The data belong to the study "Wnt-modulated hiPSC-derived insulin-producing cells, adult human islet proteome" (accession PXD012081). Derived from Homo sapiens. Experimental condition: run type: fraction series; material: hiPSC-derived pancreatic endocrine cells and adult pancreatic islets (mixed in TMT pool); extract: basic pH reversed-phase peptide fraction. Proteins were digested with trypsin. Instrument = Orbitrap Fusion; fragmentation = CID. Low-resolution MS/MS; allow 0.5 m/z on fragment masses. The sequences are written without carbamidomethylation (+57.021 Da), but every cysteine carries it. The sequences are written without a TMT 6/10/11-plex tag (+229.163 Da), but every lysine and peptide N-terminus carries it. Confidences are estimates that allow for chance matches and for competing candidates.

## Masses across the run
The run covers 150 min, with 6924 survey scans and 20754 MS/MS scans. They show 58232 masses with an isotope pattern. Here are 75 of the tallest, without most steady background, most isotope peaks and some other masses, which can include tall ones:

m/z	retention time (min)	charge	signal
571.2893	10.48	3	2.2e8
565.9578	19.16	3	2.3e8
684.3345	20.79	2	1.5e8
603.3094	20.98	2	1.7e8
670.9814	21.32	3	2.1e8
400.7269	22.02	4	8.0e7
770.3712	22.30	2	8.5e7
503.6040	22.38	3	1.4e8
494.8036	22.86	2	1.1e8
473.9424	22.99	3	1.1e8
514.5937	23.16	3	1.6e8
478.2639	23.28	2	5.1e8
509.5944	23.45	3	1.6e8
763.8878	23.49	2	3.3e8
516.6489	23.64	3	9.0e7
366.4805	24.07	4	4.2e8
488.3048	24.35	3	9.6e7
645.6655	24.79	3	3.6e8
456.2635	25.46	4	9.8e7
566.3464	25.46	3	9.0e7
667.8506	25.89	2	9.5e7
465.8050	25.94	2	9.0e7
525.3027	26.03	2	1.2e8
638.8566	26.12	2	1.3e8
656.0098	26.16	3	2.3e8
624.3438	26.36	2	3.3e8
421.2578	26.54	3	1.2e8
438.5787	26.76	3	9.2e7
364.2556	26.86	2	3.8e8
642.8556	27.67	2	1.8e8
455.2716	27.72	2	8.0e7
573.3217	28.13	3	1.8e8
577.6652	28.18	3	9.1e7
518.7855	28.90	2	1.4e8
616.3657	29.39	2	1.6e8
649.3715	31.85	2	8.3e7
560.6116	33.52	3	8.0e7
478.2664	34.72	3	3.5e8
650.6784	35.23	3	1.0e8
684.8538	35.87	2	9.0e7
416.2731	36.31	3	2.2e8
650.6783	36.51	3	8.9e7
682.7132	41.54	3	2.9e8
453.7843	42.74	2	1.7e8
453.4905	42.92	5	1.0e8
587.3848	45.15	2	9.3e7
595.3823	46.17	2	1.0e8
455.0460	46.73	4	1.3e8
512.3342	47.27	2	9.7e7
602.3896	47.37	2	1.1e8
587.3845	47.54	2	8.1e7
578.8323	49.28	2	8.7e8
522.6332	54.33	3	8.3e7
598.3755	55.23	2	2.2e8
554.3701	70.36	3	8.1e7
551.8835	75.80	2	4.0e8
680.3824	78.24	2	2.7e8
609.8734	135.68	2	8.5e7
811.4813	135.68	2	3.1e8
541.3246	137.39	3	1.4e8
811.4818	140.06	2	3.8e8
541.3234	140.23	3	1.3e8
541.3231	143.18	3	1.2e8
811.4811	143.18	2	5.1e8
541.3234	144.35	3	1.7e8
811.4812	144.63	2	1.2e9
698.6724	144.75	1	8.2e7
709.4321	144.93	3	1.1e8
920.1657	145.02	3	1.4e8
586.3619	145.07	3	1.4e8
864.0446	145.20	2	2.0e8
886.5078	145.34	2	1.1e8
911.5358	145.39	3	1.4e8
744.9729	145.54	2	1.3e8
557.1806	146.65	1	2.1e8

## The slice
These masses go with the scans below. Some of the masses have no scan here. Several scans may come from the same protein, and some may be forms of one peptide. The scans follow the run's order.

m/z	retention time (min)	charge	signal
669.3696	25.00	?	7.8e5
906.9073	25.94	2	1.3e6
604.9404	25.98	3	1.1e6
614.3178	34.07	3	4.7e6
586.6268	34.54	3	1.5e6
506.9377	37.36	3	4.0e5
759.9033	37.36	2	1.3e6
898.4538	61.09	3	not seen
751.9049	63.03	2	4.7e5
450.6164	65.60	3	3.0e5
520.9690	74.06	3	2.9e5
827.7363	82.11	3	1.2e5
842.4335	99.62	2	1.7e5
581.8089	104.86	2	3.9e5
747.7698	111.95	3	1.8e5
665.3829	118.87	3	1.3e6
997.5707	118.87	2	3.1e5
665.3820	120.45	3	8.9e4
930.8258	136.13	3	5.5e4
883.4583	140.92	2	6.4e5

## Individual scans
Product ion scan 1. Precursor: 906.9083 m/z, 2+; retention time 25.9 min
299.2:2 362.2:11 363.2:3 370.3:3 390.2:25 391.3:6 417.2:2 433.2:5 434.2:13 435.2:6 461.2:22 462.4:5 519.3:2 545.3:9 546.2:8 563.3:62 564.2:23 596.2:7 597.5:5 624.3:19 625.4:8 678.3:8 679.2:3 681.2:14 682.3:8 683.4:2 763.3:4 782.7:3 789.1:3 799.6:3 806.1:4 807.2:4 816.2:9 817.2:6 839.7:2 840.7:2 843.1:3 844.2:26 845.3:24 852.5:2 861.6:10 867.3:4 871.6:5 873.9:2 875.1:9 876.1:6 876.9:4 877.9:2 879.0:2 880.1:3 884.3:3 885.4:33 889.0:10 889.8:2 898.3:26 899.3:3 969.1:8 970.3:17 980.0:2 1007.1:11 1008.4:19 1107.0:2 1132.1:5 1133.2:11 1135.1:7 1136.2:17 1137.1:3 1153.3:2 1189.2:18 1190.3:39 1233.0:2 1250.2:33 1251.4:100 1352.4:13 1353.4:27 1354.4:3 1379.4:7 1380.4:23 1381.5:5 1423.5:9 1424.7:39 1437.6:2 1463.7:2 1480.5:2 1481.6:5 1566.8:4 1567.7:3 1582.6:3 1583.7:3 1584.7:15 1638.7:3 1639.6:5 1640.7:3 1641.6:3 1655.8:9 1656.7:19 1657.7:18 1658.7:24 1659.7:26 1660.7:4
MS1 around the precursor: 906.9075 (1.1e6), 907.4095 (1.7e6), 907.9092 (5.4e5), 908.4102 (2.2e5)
Assigned peaks: 434.2 = y4+, 563.3 = y5+ +E, 678.3 = y6+ +D, 1189.2 = y10+, 1352.4 = y11+ +Y, 1423.5 = y12+ +A, 390.2 = b1+ +C, 461.2 = b2+ +A, 624.3 = b3+ +Y, 681.2 = b4+ +G, 844.2 = b5+ +Y, 1250.2 = b8+ +YQD, 1379.4 = b9+ +E, 1480.5 = b10+ +T, 1638.7 = b12+ +TG, 417.2 = y4-NH3+, 545.3 = y5-H2O+, 1463.7 = b10-NH3+, 362.2 = a1+, 433.2 = a2+, 596.2 = a3+, 816.2 = a5+, 391.3 = b1+ isotope, 462.4 = b2+ isotope, 564.2 = y5+ isotope, 625.4 = b3+ isotope, 679.2 = y6+ isotope
Ranked matches: {"CAYGYYQDETTGR": "near certain, 99%"}
From: Tumor necrosis factor receptor superfamily member 16 (NGFR, P08138)

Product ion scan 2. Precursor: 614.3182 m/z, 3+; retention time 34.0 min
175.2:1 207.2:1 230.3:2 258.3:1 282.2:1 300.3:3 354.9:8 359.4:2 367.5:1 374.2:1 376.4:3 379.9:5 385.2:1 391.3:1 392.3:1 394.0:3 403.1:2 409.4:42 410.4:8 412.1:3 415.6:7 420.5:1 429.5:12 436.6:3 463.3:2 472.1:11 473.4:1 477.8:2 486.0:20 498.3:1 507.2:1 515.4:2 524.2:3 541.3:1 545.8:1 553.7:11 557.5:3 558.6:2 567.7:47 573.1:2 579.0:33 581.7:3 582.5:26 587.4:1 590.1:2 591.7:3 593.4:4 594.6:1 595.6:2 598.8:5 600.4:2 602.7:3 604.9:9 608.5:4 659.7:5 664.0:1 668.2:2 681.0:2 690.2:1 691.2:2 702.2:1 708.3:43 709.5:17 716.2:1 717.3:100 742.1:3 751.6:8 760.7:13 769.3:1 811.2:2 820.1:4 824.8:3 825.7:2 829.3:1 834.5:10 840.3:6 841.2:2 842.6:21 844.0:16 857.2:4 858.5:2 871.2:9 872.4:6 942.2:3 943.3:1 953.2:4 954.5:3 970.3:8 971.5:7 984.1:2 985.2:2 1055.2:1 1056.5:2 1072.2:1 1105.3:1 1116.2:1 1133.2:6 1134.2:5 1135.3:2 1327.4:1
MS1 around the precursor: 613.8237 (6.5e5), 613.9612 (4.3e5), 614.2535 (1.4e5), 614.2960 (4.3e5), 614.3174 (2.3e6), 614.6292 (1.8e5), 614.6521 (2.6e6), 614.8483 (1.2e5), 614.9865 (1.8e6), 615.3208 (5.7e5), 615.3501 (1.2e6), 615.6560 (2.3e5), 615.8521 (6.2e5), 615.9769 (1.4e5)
Assigned peaks: 409.4 = y3+ +SFR, 524.2 = y4+ +D, 708.3 = y6+ +PS, 354.9 = y6++, 871.2 = y7+ +Y, 742.1 = y13++, 429.5 = b6++, 970.3 = b7+ +I, 486.0 = b7++, 567.7 = b8++ +Y, 717.3 = b11++ +PSD, 760.7 = b12++ +S, 691.2 = y6-NH3+, 840.3 = b6-NH3+, 824.8 = b13-H2O++, 410.4 = y3+ isotope, 709.5 = y6+ isotope, 841.2 = b6-NH3+ isotope, 872.4 = y7+ isotope
Ranked matches: {"ERPSSAIYPSDSFR": "near certain, 99%"}
From: Rho guanine nucleotide exchange factor 2 (ARHGEF2, Q92974)

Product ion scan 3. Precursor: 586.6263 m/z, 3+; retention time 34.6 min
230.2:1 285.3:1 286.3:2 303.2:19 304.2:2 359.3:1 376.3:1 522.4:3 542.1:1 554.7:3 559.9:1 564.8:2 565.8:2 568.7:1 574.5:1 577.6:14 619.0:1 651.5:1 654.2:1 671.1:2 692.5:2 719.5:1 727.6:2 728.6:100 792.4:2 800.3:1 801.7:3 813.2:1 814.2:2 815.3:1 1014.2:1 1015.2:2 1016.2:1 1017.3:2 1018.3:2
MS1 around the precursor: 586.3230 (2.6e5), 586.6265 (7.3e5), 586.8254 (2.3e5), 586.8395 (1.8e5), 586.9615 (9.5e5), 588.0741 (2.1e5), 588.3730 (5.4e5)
Assigned peaks: 303.2 = y2+ +QR, 522.4 = b2+ +YE, 671.1 = b9++, 728.6 = b10++ +D, 792.4 = b11++ +Q, 286.3 = y2-NH3+
Ranked matches: {"YEFGSLREEDQR": "near certain, 99%"}
From: Phosphatidylinositol 4-phosphate 3-kinase C2 domain-containing subunit beta (PIK3C2B, O00750)

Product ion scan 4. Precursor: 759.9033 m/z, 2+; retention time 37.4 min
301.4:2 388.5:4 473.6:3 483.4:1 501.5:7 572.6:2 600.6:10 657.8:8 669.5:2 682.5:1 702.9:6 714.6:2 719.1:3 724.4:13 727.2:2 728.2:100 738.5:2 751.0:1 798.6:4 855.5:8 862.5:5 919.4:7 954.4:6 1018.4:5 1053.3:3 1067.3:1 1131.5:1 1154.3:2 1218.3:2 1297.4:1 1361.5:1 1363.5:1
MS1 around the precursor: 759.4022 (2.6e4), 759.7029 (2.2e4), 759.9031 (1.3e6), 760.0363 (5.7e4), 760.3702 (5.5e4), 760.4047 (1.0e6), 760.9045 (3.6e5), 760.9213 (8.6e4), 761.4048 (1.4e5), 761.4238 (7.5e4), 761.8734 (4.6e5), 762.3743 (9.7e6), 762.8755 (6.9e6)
Assigned peaks: 862.5 = y7+, 919.4 = y8+ +G, 1018.4 = y9+ +V, 301.4 = b1+ +A, 388.5 = b2+ +S, 501.5 = b3+ +I, 600.6 = b4+ +V, 657.8 = b5+ +G, 483.4 = b3-H2O+, 473.6 = a3+
Ranked matches: {"ASIVGPPM(ox)SCVR": "very likely, 90%"}
From: Endoribonuclease Dicer (DICER1, Q9UPY3)

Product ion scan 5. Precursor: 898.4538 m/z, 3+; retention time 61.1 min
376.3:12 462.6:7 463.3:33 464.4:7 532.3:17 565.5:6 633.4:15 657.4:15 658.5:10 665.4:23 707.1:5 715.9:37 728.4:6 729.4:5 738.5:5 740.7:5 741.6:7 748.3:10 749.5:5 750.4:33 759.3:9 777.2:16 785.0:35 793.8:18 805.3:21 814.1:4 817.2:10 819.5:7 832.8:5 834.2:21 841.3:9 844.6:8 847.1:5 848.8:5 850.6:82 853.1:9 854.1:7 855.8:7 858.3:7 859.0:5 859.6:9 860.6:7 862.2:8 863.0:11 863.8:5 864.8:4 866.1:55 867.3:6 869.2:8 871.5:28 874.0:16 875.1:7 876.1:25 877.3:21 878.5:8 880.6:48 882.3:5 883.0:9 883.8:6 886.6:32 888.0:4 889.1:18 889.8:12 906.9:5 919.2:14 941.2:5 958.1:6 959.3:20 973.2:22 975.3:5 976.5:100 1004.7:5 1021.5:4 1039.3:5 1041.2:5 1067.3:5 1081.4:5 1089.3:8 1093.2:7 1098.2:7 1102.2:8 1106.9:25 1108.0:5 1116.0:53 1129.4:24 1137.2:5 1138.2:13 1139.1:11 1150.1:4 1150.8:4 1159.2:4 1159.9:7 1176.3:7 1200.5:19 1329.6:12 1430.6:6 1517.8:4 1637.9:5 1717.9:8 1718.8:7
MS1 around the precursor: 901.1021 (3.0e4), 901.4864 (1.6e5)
Assigned peaks: 376.3 = y1+ +K, 463.3 = y2+ +S, 633.4 = y4+ +GI, 748.3 = y5+ +D, 805.3 = y6+ +G, 919.2 = y7+ +N, 976.5 = y8+ +G, 880.6 = y16++, 1081.4 = y20++, 532.3 = b3+ +QSS, 876.1 = b6+ +PSC, 1129.4 = b9+ +GPV, 1200.5 = b10+ +A, 1329.6 = b11+ +E, 665.4 = b11++, 1430.6 = b12+ +T, 715.9 = b12++, 1517.8 = b13+ +S, 759.3 = b13++, 1717.9 = b15+ +SI, 859.6 = b15++, 888.0 = b16++ +G, 973.2 = b18++ +NG, 1116.0 = b21++ +DGI, 959.3 = y8-NH3+, 858.3 = b6-H2O+, 750.4 = b13-H2O++, 793.8 = b14-H2O++, 850.6 = b15-H2O++, 1106.9 = b21-H2O++, 464.4 = y2+ isotope, 749.5 = y5+ isotope, 1718.8 = b15+ isotope
Ranked matches: {"QSSPSCGPVAETSSIGNGDGISK": "near certain, 99%"}
From: Mitogen-activated protein kinase kinase kinase kinase 5 (MAP4K5, Q9Y4K4)

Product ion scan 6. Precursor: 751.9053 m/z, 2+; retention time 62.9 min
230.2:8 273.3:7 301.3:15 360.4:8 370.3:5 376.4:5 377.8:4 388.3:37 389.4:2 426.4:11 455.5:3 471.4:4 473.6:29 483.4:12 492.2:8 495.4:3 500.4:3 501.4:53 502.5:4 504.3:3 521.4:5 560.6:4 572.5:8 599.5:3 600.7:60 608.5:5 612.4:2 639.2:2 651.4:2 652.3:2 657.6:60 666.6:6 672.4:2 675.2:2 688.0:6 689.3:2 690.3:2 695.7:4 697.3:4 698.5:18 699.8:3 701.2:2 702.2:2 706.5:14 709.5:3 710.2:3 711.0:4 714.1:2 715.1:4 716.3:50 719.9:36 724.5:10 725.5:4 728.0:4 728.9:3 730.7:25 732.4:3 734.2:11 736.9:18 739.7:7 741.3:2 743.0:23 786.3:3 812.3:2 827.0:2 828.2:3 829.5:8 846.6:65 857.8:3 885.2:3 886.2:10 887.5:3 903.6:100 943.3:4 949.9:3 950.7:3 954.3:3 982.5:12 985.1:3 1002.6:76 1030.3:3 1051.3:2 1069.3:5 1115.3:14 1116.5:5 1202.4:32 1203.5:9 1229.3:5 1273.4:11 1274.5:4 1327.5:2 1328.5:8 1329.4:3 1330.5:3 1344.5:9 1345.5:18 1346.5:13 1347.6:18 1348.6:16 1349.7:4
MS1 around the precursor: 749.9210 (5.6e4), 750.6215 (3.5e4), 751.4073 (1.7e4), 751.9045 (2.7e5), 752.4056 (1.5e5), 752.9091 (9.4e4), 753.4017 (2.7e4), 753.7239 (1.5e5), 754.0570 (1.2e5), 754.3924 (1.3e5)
Relative to scan 4, this peptide measures about 16.00 Da lighter. The peaks in common include scan 4's b1+, b2+, b3+, b4+ and b5+. Moved by the same mass: that scan's y7+ to 846.6, y8+ to 903.6, y9+ to 1002.6.
Assigned peaks: 521.4 = y4+, 652.3 = y5+ +M, 846.6 = y7+ +PP, 903.6 = y8+ +G, 1002.6 = y9+ +V, 1202.4 = y11+ +SI, 301.3 = b1+ +A, 388.3 = b2+ +S, 501.4 = b3+ +I, 600.7 = b4+ +V, 657.6 = b5+ +G, 982.5 = b8+ +PPM, 504.3 = y4-NH3+, 732.4 = y6-NH3+, 829.5 = y7-NH3+, 370.3 = b2-H2O+, 483.4 = b3-H2O+, 273.3 = a1+, 360.4 = a2+, 473.6 = a3+, 572.5 = a4+, 743.0 = parent-H2O++, 389.4 = b2+ isotope, 502.5 = b3+ isotope, 1203.5 = y11+ isotope
Ranked matches: {"ASIVGPPMSCVR": "near certain, 99%"}
From: Endoribonuclease Dicer (DICER1, Q9UPY3)

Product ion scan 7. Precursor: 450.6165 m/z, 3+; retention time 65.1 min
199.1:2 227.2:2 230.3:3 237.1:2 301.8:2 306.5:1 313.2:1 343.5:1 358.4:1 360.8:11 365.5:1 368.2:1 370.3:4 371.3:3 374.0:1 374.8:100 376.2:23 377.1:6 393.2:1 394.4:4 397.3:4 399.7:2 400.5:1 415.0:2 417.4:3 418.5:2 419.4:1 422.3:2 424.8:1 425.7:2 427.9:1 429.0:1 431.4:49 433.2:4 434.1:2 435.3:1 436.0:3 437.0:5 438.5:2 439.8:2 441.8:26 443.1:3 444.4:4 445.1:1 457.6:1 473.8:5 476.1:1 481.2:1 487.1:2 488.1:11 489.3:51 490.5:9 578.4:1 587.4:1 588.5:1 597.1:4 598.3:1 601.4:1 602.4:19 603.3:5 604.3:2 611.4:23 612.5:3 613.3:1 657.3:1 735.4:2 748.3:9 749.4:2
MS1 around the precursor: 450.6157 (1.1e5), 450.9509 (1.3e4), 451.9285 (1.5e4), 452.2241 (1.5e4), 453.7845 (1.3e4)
Assigned peaks: 376.2 = y1+ +K, 489.3 = y2+ +I, 602.4 = y3+ +I, 370.3 = y4++ +H, 611.4 = b3+ +YFA, 748.3 = b4+ +H, 374.8 = b4++, 431.4 = b5++ +I, 488.1 = b6++ +I, 377.1 = y1+ isotope, 490.5 = y2+ isotope, 603.3 = y3+ isotope, 612.5 = b3+ isotope, 749.4 = b4+ isotope
Ranked matches: {"YFAHIIK": "likely, 80%"}

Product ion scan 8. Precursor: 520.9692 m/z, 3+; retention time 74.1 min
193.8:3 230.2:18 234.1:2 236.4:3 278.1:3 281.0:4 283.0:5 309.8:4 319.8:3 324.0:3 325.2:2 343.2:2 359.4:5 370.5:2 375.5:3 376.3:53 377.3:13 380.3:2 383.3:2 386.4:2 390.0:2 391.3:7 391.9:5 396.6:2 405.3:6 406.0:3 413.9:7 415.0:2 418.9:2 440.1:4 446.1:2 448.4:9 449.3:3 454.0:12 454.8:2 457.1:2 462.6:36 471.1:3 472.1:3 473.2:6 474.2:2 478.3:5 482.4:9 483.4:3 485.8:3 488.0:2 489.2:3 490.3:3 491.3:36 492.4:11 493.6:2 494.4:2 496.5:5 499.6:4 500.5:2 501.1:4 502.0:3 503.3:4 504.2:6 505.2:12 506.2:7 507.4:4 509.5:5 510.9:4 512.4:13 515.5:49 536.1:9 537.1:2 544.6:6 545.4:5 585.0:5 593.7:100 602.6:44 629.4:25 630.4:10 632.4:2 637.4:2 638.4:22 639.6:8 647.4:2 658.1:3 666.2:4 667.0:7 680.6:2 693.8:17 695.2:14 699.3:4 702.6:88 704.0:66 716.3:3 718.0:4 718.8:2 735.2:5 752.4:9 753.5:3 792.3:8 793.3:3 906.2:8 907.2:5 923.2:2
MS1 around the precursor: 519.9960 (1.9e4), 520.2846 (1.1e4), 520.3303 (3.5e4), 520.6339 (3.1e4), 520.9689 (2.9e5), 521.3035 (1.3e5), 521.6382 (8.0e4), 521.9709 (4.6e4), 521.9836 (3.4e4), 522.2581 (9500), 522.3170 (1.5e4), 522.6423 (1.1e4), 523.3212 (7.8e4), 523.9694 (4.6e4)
Assigned peaks: 376.3 = y1+ +K, 491.3 = y2+ +D, 638.4 = y3+ +F, 752.4 = y4+ +N, 386.4 = b1+ +R, 462.6 = b5++, 536.1 = b6++ +F, 593.7 = b7++ +D, 482.4 = b2-NH3+, 629.4 = b3-NH3+, 377.3 = y1+ isotope, 483.4 = b2-NH3+ isotope, 492.4 = y2+ isotope, 630.4 = b3-NH3+ isotope, 639.6 = y3+ isotope, 753.5 = y4+ isotope
Ranked matches: {"RLFYNFDK": "near certain, 99%"}
From: DNA mismatch repair protein Msh6 (MSH6, P52701)

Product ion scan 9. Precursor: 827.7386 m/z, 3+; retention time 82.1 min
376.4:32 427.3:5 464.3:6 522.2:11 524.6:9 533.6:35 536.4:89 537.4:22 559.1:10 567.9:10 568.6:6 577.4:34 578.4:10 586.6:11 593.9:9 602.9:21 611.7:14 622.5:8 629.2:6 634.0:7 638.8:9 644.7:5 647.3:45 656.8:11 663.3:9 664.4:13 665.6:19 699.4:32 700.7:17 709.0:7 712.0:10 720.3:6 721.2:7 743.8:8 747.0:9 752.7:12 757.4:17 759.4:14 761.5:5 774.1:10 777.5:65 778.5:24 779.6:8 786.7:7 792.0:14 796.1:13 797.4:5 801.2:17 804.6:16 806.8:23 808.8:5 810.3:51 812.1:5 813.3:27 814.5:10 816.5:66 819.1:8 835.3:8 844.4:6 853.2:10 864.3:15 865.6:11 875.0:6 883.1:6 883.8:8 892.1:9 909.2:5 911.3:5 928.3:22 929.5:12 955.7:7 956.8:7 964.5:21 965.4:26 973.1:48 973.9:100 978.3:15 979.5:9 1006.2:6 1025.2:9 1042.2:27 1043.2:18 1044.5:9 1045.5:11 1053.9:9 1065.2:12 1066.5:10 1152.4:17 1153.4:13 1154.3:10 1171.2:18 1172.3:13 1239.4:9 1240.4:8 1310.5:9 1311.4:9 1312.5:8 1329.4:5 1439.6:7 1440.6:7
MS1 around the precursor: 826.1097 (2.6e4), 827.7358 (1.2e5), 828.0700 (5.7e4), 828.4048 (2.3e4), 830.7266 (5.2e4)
Assigned peaks: 376.4 = y1+ +K, 536.4 = y2+ +C, 699.4 = y3+ +Y, 813.3 = y4+ +N, 928.3 = y5+ +D, 1329.4 = y9+, 665.6 = y9++, 709.0 = y10++ +S, 752.7 = y11++ +S, 853.2 = y13++ +SN, 909.2 = y14++ +I, 464.3 = b2+ +SF, 577.4 = b3+ +I, 664.4 = b4+ +S, 864.3 = b6+ +IS, 1310.5 = b11+, 1439.6 = b12+ +E, 720.3 = b12++, 892.1 = b15++ +NDN, 973.9 = b16++ +Y, 759.4 = b5-H2O+, 567.9 = b9-H2O++, 883.1 = b15-H2O++, 964.5 = b16-H2O++, 777.5 = b5+ or b13++, 537.4 = y2+ isotope, 578.4 = b3+ isotope, 814.5 = y4+ isotope, 1311.4 = b11+ isotope, 1440.6 = b12+ isotope
Ranked matches: {"SFISISNSSSAENDNYCK": "near certain, 99%"}
From: Endoribonuclease Dicer (DICER1, Q9UPY3)

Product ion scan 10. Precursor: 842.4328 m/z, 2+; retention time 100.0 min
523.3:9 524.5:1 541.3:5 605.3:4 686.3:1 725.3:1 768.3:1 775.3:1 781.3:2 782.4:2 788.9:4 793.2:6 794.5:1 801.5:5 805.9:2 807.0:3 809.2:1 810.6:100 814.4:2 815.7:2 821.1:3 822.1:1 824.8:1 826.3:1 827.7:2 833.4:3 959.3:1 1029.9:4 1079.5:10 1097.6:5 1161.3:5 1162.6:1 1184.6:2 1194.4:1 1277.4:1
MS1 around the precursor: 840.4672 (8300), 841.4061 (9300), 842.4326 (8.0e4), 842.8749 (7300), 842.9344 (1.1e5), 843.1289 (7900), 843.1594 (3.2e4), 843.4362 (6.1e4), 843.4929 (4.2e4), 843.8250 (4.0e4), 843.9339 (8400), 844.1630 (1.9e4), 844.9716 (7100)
Assigned peaks: 523.3 = y4+, 1079.5 = y9+, 605.3 = b3+ +LM(ox)D, 833.4 = parent-H2O++, 524.5 = y4+ isotope
Ranked matches: {"LM(ox)DLQLSDSNFR": "very likely, 90%"}
From: THO complex subunit 1 (THOC1, Q96FV9)

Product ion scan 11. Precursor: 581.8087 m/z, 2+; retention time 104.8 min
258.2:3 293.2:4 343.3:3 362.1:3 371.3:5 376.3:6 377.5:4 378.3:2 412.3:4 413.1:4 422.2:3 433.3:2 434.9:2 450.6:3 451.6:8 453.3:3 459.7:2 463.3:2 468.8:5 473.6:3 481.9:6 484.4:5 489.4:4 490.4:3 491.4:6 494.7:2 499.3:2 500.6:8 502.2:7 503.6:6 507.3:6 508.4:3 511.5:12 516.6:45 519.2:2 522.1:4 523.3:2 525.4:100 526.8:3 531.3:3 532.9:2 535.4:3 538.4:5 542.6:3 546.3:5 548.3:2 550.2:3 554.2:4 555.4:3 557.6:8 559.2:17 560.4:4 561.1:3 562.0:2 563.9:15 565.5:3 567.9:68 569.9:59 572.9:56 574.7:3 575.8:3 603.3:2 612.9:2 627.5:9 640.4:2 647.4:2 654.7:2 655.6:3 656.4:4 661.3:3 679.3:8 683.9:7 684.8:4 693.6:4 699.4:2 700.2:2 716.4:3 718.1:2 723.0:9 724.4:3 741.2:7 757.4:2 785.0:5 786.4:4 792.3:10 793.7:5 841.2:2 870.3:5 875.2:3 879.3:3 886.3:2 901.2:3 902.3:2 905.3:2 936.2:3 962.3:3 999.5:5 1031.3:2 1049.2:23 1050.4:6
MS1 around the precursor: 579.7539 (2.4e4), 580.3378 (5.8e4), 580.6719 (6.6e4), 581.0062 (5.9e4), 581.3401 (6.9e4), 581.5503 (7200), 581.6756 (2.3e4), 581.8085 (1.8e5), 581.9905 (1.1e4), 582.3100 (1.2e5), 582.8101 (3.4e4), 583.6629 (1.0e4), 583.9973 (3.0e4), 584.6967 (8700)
Assigned peaks: nothing assigned
Ranked matches: no peptide assigned

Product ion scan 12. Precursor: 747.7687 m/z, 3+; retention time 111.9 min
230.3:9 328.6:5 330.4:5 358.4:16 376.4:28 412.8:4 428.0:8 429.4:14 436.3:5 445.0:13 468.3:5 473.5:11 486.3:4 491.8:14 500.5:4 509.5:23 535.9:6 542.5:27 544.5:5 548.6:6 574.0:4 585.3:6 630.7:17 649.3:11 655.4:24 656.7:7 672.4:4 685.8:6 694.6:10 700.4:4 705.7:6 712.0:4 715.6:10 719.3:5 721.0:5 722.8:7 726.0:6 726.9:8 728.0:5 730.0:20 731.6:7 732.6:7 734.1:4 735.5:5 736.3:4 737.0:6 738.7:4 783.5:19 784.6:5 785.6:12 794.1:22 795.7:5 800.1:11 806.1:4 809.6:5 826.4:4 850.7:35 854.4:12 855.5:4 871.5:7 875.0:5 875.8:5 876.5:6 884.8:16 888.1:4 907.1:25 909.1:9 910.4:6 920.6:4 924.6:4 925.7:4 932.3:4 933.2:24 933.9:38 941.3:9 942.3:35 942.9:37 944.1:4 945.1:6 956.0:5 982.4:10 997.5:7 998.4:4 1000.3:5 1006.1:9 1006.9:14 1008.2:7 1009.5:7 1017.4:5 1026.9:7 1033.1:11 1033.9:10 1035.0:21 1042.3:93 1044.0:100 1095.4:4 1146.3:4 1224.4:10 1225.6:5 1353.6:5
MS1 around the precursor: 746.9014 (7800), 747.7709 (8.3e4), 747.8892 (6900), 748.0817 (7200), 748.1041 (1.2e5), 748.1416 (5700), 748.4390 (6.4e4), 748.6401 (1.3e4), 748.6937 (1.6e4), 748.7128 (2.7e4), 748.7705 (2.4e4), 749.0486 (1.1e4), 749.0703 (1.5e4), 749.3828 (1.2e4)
Assigned peaks: 376.4 = y1+ +K, 445.0 = y5++, 509.5 = y6++ +E, 574.0 = y7++ +E, 630.7 = y8++ +L, 694.6 = y9++ +Q, 730.0 = y10++ +A, 794.1 = y11++ +Q, 850.7 = y12++ +L, 907.1 = y13++ +L, 942.9 = y14++ +A, 358.4 = b1+ +Q, 429.4 = b2+ +A, 542.5 = b3+ +L, 655.4 = b4+ +L, 783.5 = b5+ +Q, 491.8 = b7++ +AQ, 933.9 = b14++, 473.5 = y2-H2O+, 330.4 = a1+, 784.6 = b5+ isotope
Ranked matches: {"QALLQAQLEEQLRDK": "near certain, 99%"}
From: Rootletin (CROCC, Q5TZA2)

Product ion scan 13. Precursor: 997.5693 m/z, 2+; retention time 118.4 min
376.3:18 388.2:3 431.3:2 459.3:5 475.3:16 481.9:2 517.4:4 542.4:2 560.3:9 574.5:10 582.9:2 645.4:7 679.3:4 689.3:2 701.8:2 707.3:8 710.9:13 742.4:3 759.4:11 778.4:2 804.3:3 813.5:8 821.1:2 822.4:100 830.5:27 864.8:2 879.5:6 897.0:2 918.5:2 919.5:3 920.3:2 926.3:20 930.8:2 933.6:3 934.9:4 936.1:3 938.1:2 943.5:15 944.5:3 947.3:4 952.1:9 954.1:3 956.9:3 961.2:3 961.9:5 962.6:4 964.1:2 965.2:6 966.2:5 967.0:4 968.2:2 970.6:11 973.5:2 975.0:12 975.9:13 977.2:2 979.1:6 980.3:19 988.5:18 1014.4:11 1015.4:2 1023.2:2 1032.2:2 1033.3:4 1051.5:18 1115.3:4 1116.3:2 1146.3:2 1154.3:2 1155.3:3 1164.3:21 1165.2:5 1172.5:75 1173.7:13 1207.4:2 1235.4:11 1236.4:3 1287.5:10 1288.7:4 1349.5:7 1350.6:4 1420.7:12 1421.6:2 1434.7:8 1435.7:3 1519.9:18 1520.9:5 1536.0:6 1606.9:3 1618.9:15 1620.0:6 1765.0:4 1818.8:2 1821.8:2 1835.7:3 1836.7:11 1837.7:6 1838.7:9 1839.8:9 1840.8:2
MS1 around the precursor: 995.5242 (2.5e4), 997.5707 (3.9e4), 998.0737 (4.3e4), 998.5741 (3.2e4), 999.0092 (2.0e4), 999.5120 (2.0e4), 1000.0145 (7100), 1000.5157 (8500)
Assigned peaks: 376.3 = y1+ +K, 475.3 = y2+ +V, 574.5 = y3+ +V, 645.4 = y4+ +A, 759.4 = y5+ +N, 830.5 = y6+ +A, 943.5 = y7+ +I, 1014.4 = y8+ +A, 1172.5 = y10+ +GT, 1287.5 = y11+ +D, 1434.7 = y12+ +F, 1536.0 = y13+ +T, 1606.9 = y14+ +A, 388.2 = b2+ +GT, 459.3 = b3+ +A, 560.3 = b4+ +T, 707.3 = b5+ +F, 822.4 = b6+ +D, 879.5 = b7+ +G, 980.3 = b8+ +T, 1051.5 = b9+ +A, 1235.4 = b11+ +IA, 1349.5 = b12+ +N, 1420.7 = b13+ +A, 1519.9 = b14+ +V, 1618.9 = b15+ +V, 742.4 = y5-NH3+, 813.5 = y6-NH3+, 689.3 = b5-H2O+, 804.3 = b6-H2O+, 1033.3 = b9-H2O+, 431.3 = a3+, 679.3 = a5+, 988.5 = parent-H2O++, 944.5 = y7+ isotope, 1015.4 = y8+ isotope, 1236.4 = b11+ isotope, 1350.6 = b12+ isotope, 1421.6 = b13+ isotope, 1435.7 = y12+ isotope, 1520.9 = b14+ isotope, 1620.0 = b15+ isotope
Ranked matches: {"GTATFDGTAIANAVVK": "near certain, 99%"}
From: DNA mismatch repair protein Msh6 (MSH6, P52701)

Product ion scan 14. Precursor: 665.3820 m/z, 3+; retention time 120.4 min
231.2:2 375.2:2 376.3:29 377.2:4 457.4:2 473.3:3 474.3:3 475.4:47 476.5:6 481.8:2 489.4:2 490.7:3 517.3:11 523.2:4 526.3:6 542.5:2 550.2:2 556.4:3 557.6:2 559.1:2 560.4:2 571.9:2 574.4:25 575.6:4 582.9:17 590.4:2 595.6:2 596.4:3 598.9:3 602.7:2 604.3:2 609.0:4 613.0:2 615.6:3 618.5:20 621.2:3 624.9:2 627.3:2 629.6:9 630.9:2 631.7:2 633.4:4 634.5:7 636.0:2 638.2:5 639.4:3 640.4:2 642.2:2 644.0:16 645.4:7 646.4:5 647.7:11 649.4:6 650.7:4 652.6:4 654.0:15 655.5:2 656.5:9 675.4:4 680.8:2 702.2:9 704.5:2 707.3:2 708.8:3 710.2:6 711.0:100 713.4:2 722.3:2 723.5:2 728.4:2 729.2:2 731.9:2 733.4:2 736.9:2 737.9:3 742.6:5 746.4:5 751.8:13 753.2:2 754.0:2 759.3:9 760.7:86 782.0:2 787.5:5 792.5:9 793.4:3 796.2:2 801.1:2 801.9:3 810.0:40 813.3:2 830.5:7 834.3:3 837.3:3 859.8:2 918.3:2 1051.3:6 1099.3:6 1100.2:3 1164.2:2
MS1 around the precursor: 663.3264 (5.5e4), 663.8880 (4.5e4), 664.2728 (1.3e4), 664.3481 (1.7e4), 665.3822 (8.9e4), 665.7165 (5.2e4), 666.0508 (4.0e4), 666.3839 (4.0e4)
The same neutral mass as scan 13, at another charge, but 2 min later. Recurring here: scan 13's b4+, y1+, y2+, y3+, y4+ and y6+.
Assigned peaks: 376.3 = y1+ +K, 475.4 = y2+ +V, 574.4 = y3+ +V, 645.4 = y4+ +A, 830.5 = y6+ +AN, 560.4 = b4+, 526.3 = b9++, 582.9 = b10++ +I, 618.5 = b11++ +A, 675.4 = b12++ +N, 711.0 = b13++ +A, 760.7 = b14++ +V, 810.0 = b15++ +V, 556.4 = y3-H2O+, 517.3 = b9-H2O++, 702.2 = b13-H2O++, 751.8 = b14-H2O++ or b14-NH3++, 377.2 = y1+ isotope, 476.5 = y2+ isotope
Ranked matches: {"GTATFDGTAIANAVVK": "near certain, 99%"}
From: DNA mismatch repair protein Msh6 (MSH6, P52701)

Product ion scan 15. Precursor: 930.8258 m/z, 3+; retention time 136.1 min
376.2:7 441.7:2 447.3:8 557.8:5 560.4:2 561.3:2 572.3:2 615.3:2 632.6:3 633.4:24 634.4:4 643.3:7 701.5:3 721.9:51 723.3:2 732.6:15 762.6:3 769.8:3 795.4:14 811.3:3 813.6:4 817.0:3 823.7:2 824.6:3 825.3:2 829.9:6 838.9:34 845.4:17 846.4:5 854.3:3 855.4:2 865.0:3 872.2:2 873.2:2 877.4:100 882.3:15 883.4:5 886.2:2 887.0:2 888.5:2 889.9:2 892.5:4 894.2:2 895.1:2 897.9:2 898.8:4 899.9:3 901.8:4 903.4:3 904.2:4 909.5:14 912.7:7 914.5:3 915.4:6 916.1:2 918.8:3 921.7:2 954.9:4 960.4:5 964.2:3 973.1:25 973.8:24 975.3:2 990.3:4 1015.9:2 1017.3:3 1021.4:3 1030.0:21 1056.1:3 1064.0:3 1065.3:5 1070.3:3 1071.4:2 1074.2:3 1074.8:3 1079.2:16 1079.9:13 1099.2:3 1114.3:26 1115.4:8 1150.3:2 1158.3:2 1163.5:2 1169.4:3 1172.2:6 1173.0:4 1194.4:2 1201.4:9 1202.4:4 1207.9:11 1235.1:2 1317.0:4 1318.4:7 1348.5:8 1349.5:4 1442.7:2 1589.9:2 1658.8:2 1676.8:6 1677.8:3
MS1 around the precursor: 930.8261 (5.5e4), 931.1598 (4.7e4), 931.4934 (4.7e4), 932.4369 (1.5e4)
Assigned peaks: 376.2 = y1+ +K, 447.3 = y2+ +A, 633.4 = y3+ +W, 845.4 = y5+ +LV, 960.4 = y6+ +D, 1114.3 = y8+ +PG, 1201.4 = y9+ +S, 1348.5 = y10+ +F, 954.9 = y15++, 572.3 = b3+ +RSV, 643.3 = b4+ +A, 811.3 = b6+ +PA, 882.3 = b7+ +A, 1442.7 = b12+, 721.9 = b12++, 1589.9 = b13+ +F, 795.4 = b13++, 1676.8 = b14+ +S, 838.9 = b14++, 973.8 = b17++ +PGD, 1030.0 = b18++ +L, 1207.9 = b21++ +VWA, 732.6 = y11++ or y4+, 634.4 = y3+ isotope, 846.4 = y5+ isotope, 883.4 = b7+ isotope, 1115.4 = y8+ isotope, 1202.4 = y9+ isotope, 1349.5 = y10+ isotope, 1677.8 = b14+ isotope
Ranked matches: {"RSVAPAAPTSCDFSPGDLVWAK": "near certain, 99%"}
From: DNA mismatch repair protein Msh6 (MSH6, P52701)

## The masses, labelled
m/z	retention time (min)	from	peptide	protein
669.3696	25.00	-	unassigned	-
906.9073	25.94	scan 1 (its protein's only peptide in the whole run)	CAYGYYQDETTGR	NGFR (rests on one peptide)
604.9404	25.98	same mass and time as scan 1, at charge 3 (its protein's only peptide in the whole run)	CAYGYYQDETTGR	NGFR (rests on one peptide)
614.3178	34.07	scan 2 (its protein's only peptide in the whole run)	ERPSSAIYPSDSFR	ARHGEF2 (rests on one peptide)
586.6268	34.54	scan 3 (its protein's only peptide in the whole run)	YEFGSLREEDQR	PIK3C2B (rests on one peptide)
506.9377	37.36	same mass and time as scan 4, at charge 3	ASIVGPPM(ox)SCVR	DICER1
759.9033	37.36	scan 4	ASIVGPPM(ox)SCVR	DICER1
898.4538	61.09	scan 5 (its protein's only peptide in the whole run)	QSSPSCGPVAETSSIGNGDGISK	MAP4K5 (rests on one peptide)
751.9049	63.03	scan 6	ASIVGPPMSCVR	DICER1
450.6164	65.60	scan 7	YFAHIIK (uncertain)	-
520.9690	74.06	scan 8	RLFYNFDK	MSH6
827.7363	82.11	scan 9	SFISISNSSSAENDNYCK	DICER1
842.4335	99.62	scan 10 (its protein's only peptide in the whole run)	LM(ox)DLQLSDSNFR	THOC1 (rests on one peptide)
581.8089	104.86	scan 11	unassigned	-
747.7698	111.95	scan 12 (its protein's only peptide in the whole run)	QALLQAQLEEQLRDK	CROCC (rests on one peptide)
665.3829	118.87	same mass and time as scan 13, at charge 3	GTATFDGTAIANAVVK	MSH6
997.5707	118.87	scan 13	GTATFDGTAIANAVVK	MSH6
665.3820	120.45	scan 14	GTATFDGTAIANAVVK	MSH6
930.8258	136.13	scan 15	RSVAPAAPTSCDFSPGDLVWAK	MSH6
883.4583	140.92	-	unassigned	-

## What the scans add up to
- Scans 4, 6 and 9: 2 peptides of Endoribonuclease Dicer (DICER1, Q9UPY3). These scans cover residues 677-688 and 1106-1123 of its 1922 residues.
- Scans 8, 13, 14 and 15: 3 peptides of DNA mismatch repair protein Msh6 (MSH6, P52701). These scans cover residues 78-99, 1035-1042 and 1218-1233 of its 1360 residues.